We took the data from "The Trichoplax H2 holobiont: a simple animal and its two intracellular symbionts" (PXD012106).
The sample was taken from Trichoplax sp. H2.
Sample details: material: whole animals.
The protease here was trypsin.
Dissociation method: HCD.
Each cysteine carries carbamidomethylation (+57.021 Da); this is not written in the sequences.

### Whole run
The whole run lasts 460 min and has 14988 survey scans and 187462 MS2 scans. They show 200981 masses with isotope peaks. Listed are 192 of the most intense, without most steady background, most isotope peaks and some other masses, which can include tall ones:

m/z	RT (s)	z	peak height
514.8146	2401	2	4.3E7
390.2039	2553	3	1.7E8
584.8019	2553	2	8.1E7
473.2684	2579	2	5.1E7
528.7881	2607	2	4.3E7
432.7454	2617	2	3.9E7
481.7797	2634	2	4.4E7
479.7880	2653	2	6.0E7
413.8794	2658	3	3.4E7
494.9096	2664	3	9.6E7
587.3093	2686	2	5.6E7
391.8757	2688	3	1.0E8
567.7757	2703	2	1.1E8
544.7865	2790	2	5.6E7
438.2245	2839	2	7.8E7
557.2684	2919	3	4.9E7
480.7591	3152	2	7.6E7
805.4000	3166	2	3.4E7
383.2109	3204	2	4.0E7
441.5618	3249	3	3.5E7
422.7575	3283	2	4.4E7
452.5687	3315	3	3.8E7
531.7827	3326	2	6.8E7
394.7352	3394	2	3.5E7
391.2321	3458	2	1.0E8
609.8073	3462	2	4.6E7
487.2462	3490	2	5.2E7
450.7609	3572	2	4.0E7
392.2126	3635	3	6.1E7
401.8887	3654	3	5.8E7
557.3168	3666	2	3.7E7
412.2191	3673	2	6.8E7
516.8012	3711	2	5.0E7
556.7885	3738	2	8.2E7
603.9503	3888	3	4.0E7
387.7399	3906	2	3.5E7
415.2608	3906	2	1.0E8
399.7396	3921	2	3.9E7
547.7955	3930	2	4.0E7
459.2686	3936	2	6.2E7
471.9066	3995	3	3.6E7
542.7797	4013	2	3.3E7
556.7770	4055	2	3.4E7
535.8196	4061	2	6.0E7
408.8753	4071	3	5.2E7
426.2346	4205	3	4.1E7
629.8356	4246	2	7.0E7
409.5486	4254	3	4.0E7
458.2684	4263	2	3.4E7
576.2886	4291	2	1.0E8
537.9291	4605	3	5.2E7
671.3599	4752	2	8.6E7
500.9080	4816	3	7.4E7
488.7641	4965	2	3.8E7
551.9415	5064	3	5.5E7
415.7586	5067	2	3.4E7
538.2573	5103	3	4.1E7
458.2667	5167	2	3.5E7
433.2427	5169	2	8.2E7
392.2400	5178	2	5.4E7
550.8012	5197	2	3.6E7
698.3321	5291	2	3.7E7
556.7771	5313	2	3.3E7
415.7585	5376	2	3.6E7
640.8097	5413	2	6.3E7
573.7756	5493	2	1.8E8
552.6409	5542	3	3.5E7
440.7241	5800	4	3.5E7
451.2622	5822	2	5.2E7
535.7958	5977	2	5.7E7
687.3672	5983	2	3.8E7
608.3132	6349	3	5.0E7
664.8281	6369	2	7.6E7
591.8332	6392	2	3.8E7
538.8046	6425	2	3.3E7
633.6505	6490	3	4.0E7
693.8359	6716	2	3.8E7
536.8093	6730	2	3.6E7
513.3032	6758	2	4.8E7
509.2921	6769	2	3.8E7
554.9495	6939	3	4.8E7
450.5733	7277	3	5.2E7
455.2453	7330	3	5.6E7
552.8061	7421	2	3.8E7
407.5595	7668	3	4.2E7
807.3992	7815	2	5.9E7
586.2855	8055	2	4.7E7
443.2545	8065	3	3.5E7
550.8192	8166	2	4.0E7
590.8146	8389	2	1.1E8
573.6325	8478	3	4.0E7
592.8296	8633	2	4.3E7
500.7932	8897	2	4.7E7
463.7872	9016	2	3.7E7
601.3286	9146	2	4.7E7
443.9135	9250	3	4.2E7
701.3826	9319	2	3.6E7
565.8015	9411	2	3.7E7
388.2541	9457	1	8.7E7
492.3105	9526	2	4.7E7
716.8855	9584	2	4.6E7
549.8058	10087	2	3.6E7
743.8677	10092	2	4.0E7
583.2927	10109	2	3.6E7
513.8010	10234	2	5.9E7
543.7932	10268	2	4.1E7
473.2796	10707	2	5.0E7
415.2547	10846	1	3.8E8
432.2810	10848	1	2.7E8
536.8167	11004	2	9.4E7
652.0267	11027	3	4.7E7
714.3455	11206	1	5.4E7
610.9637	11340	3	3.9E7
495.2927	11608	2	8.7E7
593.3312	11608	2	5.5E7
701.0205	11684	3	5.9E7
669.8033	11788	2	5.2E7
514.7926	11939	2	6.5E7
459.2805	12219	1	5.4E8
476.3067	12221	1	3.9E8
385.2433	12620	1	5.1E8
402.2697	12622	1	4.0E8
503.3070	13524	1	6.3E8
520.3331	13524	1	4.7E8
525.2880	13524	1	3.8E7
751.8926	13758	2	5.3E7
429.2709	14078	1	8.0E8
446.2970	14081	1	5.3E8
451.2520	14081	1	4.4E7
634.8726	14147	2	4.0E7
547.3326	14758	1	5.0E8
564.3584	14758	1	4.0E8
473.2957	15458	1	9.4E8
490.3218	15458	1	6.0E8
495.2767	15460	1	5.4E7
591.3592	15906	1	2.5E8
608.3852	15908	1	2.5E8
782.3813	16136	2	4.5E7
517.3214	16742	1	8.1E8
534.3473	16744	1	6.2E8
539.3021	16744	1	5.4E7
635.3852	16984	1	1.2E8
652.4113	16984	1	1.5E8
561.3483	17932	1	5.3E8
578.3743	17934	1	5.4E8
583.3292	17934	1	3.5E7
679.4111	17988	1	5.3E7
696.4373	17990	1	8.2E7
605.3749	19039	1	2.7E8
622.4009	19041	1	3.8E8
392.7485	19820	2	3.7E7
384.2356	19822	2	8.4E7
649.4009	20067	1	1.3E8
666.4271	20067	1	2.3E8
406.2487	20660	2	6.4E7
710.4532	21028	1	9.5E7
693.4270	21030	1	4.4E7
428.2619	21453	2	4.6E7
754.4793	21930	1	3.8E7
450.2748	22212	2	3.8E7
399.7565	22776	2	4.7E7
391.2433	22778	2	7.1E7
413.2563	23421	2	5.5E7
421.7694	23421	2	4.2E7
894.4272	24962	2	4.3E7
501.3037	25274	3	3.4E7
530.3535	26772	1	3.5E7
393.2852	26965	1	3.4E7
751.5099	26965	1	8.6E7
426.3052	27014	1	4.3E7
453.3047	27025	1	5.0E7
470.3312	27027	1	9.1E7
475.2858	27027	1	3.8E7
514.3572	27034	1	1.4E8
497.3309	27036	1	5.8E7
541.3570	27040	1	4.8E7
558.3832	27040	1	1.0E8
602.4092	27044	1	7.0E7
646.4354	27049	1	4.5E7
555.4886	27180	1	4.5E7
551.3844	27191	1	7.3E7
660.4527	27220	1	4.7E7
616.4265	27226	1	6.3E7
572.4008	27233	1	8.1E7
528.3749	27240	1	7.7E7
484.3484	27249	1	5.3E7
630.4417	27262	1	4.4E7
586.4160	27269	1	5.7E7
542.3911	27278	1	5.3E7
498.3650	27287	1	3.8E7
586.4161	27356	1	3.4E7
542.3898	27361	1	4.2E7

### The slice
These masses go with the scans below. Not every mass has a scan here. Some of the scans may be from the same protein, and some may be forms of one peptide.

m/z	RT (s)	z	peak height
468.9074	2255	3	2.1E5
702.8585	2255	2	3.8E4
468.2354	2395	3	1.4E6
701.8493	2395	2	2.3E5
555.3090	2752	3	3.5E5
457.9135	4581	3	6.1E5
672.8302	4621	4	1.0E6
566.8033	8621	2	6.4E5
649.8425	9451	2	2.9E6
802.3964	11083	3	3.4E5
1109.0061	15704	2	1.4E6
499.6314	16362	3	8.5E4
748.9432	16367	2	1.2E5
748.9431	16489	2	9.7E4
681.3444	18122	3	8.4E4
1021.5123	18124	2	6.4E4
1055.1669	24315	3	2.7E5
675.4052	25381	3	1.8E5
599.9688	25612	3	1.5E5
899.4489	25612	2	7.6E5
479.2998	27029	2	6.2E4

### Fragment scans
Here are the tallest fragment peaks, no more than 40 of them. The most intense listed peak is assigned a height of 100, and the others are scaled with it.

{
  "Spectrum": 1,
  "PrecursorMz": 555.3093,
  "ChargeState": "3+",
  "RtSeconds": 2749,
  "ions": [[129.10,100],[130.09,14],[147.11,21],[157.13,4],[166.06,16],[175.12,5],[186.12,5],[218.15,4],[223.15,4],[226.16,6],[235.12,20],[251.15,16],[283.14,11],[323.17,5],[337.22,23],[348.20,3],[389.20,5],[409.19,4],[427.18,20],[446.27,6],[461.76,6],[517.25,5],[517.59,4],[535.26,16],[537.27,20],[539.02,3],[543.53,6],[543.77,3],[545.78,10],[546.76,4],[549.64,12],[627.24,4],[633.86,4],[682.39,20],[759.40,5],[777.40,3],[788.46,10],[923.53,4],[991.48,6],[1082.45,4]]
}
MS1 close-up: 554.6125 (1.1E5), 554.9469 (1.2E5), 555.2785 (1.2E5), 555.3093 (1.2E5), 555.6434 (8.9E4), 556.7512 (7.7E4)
Top candidate: unknown

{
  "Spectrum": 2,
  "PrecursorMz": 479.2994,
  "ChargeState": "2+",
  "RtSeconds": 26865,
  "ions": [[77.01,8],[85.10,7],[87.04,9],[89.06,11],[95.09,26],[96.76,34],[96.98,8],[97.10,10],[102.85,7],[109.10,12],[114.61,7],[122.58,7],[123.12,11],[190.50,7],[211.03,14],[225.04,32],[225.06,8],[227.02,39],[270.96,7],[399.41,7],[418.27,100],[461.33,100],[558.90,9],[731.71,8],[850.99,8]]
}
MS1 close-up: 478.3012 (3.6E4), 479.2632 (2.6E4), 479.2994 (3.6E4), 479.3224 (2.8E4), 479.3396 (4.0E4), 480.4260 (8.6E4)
Top candidate: unknown

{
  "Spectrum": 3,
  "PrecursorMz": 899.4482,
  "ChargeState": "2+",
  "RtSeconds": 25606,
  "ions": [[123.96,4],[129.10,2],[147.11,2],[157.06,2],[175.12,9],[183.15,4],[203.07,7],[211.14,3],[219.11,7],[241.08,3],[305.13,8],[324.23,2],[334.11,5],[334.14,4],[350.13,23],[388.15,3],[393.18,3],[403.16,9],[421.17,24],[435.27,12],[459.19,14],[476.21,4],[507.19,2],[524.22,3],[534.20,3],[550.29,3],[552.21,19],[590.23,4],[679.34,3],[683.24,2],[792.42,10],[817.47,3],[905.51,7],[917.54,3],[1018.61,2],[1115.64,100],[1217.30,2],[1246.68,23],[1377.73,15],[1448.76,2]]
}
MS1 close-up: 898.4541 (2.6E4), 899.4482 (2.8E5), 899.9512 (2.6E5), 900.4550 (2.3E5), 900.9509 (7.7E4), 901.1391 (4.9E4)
Top candidate: SDFAMMPIILEDFLR - confident, 99%
Interpreted peaks:
- y1, 175.12
- y3, 435.27
- y4, 550.29
- y5, 679.34
- y6, 792.42
- y7, 905.51
- y9, 1115.64
- y10, 1246.68
- y11, 1377.73
- y12, 1448.76
- b2, 203.07
- b3, 350.13
- b4, 421.17
- b5, 552.21
- b6, 683.24
- b4-H2O, 403.16
- b5-H2O, 534.20
- a4, 393.18
- a5, 524.22
- int PI-CO, 183.15
- int PI, 211.14
- int FA, 219.11
- int PII, 324.23
- int DFA, 334.14

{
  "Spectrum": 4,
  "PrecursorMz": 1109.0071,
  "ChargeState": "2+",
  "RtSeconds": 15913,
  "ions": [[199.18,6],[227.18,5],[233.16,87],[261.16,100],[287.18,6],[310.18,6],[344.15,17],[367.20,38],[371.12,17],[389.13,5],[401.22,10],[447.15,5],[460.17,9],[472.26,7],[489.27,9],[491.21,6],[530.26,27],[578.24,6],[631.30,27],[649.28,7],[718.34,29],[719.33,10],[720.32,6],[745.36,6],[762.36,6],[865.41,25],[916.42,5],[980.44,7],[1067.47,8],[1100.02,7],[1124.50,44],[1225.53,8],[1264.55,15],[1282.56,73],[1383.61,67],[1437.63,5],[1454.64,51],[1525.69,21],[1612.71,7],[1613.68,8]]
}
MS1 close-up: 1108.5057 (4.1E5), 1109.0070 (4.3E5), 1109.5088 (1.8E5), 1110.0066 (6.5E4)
Top candidate: not identified

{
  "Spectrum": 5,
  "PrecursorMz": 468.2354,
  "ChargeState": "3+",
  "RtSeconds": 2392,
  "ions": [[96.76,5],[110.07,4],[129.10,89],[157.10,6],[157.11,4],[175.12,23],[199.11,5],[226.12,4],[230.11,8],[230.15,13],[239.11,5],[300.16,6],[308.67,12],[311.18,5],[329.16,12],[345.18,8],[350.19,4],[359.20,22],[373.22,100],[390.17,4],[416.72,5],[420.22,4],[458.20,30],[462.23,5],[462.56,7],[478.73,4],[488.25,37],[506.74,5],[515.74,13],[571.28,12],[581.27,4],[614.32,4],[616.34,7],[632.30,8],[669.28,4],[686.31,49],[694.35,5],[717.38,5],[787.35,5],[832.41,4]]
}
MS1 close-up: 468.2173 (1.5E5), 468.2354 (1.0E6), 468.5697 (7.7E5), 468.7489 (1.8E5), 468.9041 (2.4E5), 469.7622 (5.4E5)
Top candidate: RGDEIDTKDPTR - confident, 99%
Interpreted peaks:
- y1, 175.12
- y3, 373.22
- y4, 488.25
- y5, 616.34
- y5 2+, 308.67
- y6, 717.38
- y6 2+, 359.20
- y7, 832.41
- y7 2+, 416.72
- b3, 329.16
- b4, 458.20
- b5, 571.28
- b6, 686.31
- b7, 787.35
- b9 2+, 515.74
- y1-H2O, 157.11
- y5-NH3 2+, 300.16
- y6-H2O 2+, 350.19
- b6-NH3, 669.28
- b9-H2O 2+, 506.74
- p-H2O 3+, 462.23
- p-NH3 3+, 462.56
- int PT, 199.11
- int TK, 230.15
- int DTK, 345.18

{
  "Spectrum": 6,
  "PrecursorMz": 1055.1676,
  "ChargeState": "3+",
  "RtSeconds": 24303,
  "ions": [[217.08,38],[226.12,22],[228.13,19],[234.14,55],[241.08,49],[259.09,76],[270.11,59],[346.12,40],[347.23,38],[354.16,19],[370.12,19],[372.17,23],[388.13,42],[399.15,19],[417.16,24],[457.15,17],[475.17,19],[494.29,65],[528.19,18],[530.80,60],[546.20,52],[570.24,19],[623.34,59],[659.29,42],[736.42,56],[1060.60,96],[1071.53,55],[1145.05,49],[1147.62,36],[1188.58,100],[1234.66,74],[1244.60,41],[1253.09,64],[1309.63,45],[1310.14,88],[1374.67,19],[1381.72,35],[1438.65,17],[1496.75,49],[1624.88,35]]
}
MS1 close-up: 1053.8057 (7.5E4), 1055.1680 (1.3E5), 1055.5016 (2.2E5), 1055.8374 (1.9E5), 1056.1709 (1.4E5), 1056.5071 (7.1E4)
Top candidate: ASEEELESFSSDDIKDFSSPQVIEFLSK - confident, 99%
Interpreted peaks:
- y2, 234.14
- y3, 347.23
- y4, 494.29
- y5, 623.34
- y6, 736.42
- y9, 1060.60
- y9 2+, 530.80
- y10, 1147.62
- y11, 1234.66
- y12, 1381.72
- y13, 1496.75
- y14, 1624.88
- y19 2+, 1071.53
- y20 2+, 1145.05
- y21 2+, 1188.58
- y22 2+, 1253.09
- y23 2+, 1309.63
- b4, 417.16
- b5, 546.20
- b6, 659.29
- y22-NH3 2+, 1244.60
- b3-H2O, 270.11
- b4-H2O, 399.15
- b5-H2O, 528.19
- int SE, 217.08
- int PQ, 226.12
- int QV, 228.13
- int EE-H2O, 241.08
- int EE, 259.09
- int SEE, 346.12
- int EEL-H2O, 354.16
- int EEE-H2O, 370.12
- int EEL, 372.17
- int EEE, 388.13
- int SEEE, 475.17

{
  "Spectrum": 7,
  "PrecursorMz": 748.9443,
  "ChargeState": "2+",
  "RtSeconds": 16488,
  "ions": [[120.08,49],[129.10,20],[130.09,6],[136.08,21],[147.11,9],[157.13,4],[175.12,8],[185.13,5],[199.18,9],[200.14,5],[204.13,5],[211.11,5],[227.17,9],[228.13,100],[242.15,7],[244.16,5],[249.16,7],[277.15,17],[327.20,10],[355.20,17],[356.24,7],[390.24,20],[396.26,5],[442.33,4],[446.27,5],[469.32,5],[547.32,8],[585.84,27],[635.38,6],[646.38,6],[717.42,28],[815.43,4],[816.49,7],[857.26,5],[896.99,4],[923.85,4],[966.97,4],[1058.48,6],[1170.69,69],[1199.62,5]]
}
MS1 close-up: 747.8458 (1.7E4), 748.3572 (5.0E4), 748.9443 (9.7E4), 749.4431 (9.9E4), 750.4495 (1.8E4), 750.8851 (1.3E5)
Top candidate: LNVPSGLVAVTSAIR - confident, 99%
Interpreted peaks:
- y1, 175.12
- y4, 446.27
- y5, 547.32
- y6, 646.38
- y7, 717.42
- y8, 816.49
- y12, 1170.69
- y12 2+, 585.84
- y13 2+, 635.38
- b2, 228.13
- b3, 327.20
- b2-NH3, 211.11
- a2, 200.14
- int AI-CO, 157.13
- int AI, 185.13
- int PSGL, 355.20

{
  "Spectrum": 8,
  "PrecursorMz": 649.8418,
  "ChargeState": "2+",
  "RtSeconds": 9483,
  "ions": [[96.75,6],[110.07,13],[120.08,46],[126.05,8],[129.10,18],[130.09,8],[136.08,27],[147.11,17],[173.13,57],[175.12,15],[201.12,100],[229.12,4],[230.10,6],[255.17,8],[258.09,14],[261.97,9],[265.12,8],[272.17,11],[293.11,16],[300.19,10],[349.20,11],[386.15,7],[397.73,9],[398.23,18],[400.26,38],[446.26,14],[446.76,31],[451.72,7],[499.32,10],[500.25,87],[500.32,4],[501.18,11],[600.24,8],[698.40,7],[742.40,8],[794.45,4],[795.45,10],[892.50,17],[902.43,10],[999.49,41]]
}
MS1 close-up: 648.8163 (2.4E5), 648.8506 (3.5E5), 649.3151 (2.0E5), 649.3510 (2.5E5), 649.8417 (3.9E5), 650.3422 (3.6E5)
Top candidate: SLVPCQDVPGVK - confident, 99%
Interpreted peaks:
- y1, 147.11
- y4, 400.26
- y5, 499.32
- y7, 742.40
- y8, 902.43
- y8 2+, 451.72
- y9, 999.49
- y9 2+, 500.25
- b2, 201.12
- b3, 300.19
- y1-H2O, 129.10
- y1-NH3, 130.09
- a2, 173.13
- int PC-CO, 230.10
- int PC, 258.09
- int PCQ, 386.15
- int PCQD, 501.18
- int PCQDV, 600.24

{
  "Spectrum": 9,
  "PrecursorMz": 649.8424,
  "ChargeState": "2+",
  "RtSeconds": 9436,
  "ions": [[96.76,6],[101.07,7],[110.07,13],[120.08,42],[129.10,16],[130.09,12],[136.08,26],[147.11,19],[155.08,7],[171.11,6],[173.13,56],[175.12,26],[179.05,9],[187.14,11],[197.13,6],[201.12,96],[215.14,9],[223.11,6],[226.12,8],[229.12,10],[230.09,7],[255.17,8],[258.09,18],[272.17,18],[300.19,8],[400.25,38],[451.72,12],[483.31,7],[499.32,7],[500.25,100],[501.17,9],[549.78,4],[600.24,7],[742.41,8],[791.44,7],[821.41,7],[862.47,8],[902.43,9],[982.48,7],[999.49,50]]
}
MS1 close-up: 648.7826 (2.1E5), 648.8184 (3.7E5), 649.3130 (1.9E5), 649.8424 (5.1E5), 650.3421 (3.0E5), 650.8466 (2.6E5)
Same precursor as scan 8. Recurring here: scan 8's y1, y4, y5, y7, y8, y8 2+, y9 and y9 2+.
Top candidate: SLVPCQDVPGVK - confident, 99%
Interpreted peaks:
- y1, 147.11
- y4, 400.25
- y5, 499.32
- y7, 742.41
- y8, 902.43
- y8 2+, 451.72
- y9, 999.49
- y9 2+, 500.25
- y10 2+, 549.78
- b2, 201.12
- b3, 300.19
- y1-H2O, 129.10
- y1-NH3, 130.09
- a2, 173.13
- int PG, 155.08
- int VP, 197.13
- int PC-CO, 230.09
- int PC, 258.09
- int PCQD, 501.17
- int PCQDV, 600.24
- Imm-Q, 101.07

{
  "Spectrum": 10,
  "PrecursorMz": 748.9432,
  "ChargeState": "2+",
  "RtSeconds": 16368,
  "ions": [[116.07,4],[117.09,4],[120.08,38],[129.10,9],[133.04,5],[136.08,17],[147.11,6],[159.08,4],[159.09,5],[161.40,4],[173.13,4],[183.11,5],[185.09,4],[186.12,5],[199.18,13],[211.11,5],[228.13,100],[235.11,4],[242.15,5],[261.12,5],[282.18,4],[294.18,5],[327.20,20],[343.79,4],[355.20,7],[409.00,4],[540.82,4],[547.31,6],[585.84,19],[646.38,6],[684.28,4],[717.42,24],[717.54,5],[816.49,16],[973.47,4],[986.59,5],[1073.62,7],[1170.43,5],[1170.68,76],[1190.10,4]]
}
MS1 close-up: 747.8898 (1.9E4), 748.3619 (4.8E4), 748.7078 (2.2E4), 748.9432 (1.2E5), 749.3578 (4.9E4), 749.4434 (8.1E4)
Same precursor as scan 7, but 2 min earlier. Recurring here: scan 7's b2, b3, y5, y6, y7, y8, y12 and y12 2+.
Top candidate: LNVPSGLVAVTSAIR - confident, 99%
Interpreted peaks:
- y5, 547.31
- y6, 646.38
- y7, 717.42
- y8, 816.49
- y10, 986.59
- y11, 1073.62
- y12, 1170.68
- y12 2+, 585.84
- b2, 228.13
- b3, 327.20
- b2-NH3, 211.11
- int PS, 185.09
- int PSGL, 355.20

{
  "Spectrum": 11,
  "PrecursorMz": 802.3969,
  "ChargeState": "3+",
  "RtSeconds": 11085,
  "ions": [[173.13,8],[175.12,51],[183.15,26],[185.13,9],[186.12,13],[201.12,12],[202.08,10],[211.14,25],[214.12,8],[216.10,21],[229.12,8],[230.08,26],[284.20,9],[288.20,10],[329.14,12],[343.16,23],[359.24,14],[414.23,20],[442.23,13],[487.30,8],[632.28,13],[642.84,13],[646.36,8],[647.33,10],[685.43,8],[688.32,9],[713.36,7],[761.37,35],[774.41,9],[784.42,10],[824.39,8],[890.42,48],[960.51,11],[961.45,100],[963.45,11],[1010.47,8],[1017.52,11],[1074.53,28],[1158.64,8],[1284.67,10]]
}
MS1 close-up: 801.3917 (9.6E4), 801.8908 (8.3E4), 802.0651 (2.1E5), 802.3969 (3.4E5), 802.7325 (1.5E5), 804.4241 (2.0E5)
Top candidate: IDNVTTSQSSSPLIAENCQAIR via the M+1 peak - confident, 98%
Interpreted peaks:
- y1, 175.12
- y2, 288.20
- y3, 359.24
- y4, 487.30
- y5, 647.33
- y6, 761.37
- y7, 890.42
- y8, 961.45
- y9, 1074.53
- y11, 1284.67
- y11 2+, 642.84
- b2, 229.12
- b3, 343.16
- b4, 442.23
- a2, 201.12
- a4, 414.23
- int PL-CO, 183.15
- int IA, 185.13
- int NV-CO, 186.12
- int DN-CO, 202.08
- int PL, 211.14
- int NV, 214.12
- int SQ, 216.10
- int DN, 230.08
- int DNV, 329.14

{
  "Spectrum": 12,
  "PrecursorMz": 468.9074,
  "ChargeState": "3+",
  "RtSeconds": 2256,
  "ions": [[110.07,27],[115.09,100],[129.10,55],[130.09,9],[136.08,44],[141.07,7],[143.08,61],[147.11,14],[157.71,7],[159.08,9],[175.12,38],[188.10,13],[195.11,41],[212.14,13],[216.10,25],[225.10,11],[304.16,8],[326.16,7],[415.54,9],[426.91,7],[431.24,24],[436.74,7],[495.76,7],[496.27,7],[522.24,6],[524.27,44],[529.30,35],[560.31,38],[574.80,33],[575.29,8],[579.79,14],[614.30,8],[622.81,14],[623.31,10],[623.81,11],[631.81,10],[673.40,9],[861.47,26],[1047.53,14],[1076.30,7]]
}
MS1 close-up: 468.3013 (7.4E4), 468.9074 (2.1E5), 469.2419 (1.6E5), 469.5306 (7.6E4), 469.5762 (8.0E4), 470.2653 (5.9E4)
Top candidate: AANTGESTIKQER - confident, 99%
Interpreted peaks:
- y1, 175.12
- y2, 304.16
- y4, 560.31
- y5, 673.40
- y7, 861.47
- y7 2+, 431.24
- y8 2+, 495.76
- y9, 1047.53
- y9 2+, 524.27
- y10 2+, 574.80
- y11 2+, 631.81
- b2, 143.08
- y11-H2O 2+, 622.81
- y11-NH3 2+, 623.31
- a2, 115.09
- int TG-H2O, 141.07
- int TG, 159.08
- int NT-CO, 188.10
- int NT, 216.10
- y8 2+ M+1, 496.27
- y11-NH3 2+ M+1, 623.81

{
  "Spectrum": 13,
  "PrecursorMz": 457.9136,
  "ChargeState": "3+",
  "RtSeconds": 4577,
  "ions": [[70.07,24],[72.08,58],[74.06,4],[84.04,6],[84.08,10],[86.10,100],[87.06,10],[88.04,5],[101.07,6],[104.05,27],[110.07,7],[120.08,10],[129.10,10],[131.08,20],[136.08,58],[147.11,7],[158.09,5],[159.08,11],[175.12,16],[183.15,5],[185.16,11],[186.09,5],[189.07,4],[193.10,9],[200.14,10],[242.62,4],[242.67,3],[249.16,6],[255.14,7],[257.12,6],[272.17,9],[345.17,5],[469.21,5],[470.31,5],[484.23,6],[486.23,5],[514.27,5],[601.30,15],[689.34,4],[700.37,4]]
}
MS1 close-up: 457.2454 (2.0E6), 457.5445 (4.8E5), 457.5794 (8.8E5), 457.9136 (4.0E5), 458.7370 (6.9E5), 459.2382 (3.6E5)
Top candidate: no confident match

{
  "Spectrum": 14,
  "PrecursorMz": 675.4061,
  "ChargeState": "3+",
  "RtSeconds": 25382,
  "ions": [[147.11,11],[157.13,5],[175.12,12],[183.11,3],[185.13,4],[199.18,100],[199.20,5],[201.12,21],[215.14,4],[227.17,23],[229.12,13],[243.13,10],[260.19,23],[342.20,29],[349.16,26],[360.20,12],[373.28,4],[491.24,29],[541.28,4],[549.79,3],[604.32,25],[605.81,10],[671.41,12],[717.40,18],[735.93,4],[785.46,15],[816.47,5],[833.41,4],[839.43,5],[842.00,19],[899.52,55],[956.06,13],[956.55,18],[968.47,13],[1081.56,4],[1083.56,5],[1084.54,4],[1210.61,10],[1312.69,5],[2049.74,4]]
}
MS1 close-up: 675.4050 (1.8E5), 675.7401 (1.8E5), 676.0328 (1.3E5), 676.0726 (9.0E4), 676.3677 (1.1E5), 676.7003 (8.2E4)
Top candidate: LLDIVEIREDITQLLLK - confident, 99%
Interpreted peaks:
- y1, 147.11
- y2, 260.19
- y3, 373.28
- y11 2+, 671.41
- y12 2+, 735.93
- y13 2+, 785.46
- y14 2+, 842.00
- y15 2+, 899.52
- y16 2+, 956.06
- b2, 227.17
- b3, 342.20
- a2, 199.18
- int LD-CO, 201.12
- int IT, 215.14
- int LD, 229.12
- int EI, 243.13
- y16 2+ M+1, 956.55

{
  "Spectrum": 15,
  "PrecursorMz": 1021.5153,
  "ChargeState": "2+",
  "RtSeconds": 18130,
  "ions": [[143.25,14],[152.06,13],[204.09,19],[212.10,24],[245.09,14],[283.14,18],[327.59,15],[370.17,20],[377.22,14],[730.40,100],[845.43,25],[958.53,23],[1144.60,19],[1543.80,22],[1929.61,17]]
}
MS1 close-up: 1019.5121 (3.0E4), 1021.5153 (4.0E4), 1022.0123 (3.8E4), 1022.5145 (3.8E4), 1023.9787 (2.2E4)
Top candidate: TDPNASAIQWLDPLQTSGK - fairly confident, 90%
Interpreted peaks:
- y7, 730.40
- y8, 845.43
- y10, 1144.60
- y14, 1543.80
- int PN, 212.10
- int PNA, 283.14

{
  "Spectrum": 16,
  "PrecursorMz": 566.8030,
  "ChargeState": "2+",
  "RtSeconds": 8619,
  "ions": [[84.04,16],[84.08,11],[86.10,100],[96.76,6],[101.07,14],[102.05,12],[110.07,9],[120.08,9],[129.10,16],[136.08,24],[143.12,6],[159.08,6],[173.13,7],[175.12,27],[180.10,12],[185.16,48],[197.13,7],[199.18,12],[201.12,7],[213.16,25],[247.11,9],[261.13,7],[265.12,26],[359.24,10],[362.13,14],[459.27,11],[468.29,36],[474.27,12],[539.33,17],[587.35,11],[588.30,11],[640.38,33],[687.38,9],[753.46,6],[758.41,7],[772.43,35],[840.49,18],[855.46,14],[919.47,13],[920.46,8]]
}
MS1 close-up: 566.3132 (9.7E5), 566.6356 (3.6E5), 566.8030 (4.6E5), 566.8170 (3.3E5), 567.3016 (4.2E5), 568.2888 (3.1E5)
Top candidate: EYSLTAPPVR - confident, 99%
Interpreted peaks:
- y1, 175.12
- y4, 468.29
- y5, 539.33
- y6, 640.38
- y7, 753.46
- y8, 840.49
- b3-H2O, 362.13
- a1, 102.05
- a2, 265.12
- int SL-CO, 173.13
- int PV, 197.13
- int SL, 201.12
- Imm-E-H2O, 84.04
- Imm-L/I, 86.10
- Imm-Y, 136.08
Probable second peptide in the scan: VLM(+15.99)GQIDLAR, charge 2, m/z 566.31; its peaks: b2 213.16, y3 359.24, y4 474.27, y5 587.35, y7 772.43, y8 919.47

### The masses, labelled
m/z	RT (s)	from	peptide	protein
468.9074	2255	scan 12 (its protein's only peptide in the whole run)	AANTGESTIKQER	Uncharacterized protein (B3SD89) (rests on one peptide)
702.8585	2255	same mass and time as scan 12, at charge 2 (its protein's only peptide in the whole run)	AANTGESTIKQER	Uncharacterized protein (B3SD89) (rests on one peptide)
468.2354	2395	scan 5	RGDEIDTKDPTR	Leukotriene A(4) hydrolase (B3RUY4)
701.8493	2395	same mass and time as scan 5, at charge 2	RGDEIDTKDPTR	Leukotriene A(4) hydrolase (B3RUY4)
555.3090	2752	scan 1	unknown	-
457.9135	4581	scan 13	unknown	-
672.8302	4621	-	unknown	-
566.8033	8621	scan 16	EYSLTAPPVR	Glutamine amidotransferase-like class 1 domain-containing protein 1 (B3RLJ2)
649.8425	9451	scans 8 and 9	SLVPCQDVPGVK	Leukotriene A(4) hydrolase (B3RUY4)
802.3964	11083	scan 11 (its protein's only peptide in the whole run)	IDNVTTSQSSSPLIAENCQAIR via the M+1 peak	Uncharacterized protein (B3SD89) (rests on one peptide)
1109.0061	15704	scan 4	unknown	-
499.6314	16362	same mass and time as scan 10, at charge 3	LNVPSGLVAVTSAIR	Leukotriene A(4) hydrolase (B3RUY4)
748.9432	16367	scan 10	LNVPSGLVAVTSAIR	Leukotriene A(4) hydrolase (B3RUY4)
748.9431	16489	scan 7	LNVPSGLVAVTSAIR	Leukotriene A(4) hydrolase (B3RUY4)
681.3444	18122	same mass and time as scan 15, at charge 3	TDPNASAIQWLDPLQTSGK	Leukotriene A(4) hydrolase (B3RUY4)
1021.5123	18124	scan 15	TDPNASAIQWLDPLQTSGK	Leukotriene A(4) hydrolase (B3RUY4)
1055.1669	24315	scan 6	ASEEELESFSSDDIKDFSSPQVIEFLSK	Leukotriene A(4) hydrolase (B3RUY4)
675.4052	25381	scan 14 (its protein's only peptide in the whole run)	LLDIVEIREDITQLLLK	Protein CMSS1 (B3S9S0) (rests on one peptide)
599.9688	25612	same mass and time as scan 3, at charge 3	SDFAMMPIILEDFLR	Glutamine amidotransferase-like class 1 domain-containing protein 1 (B3RLJ2)
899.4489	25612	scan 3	SDFAMMPIILEDFLR	Glutamine amidotransferase-like class 1 domain-containing protein 1 (B3RLJ2)
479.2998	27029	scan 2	unknown	-

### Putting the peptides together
- Scans 3 and 16: 2 peptides of Glutamine amidotransferase-like class 1 domain-containing protein 1 (TRIADDRAFT_63511, B3RLJ2, Trichoplax adhaerens). These scans cover residues 141-150 and 156-170 of its 229 residues.
- Scans 5, 6, 7, 8, 9, 10 and 15: 5 peptides of Leukotriene A(4) hydrolase (TRIADDRAFT_23795, B3RUY4, Trichoplax adhaerens). These scans cover residues 111-129, 145-156, 163-189 and 485-512 of its 616 residues.
- Scans 11 and 12: 2 peptides of Uncharacterized protein (TRIADDRAFT_62246, B3SD89, Trichoplax adhaerens). These scans cover residues 144-165 and 419-431 of its 656 residues.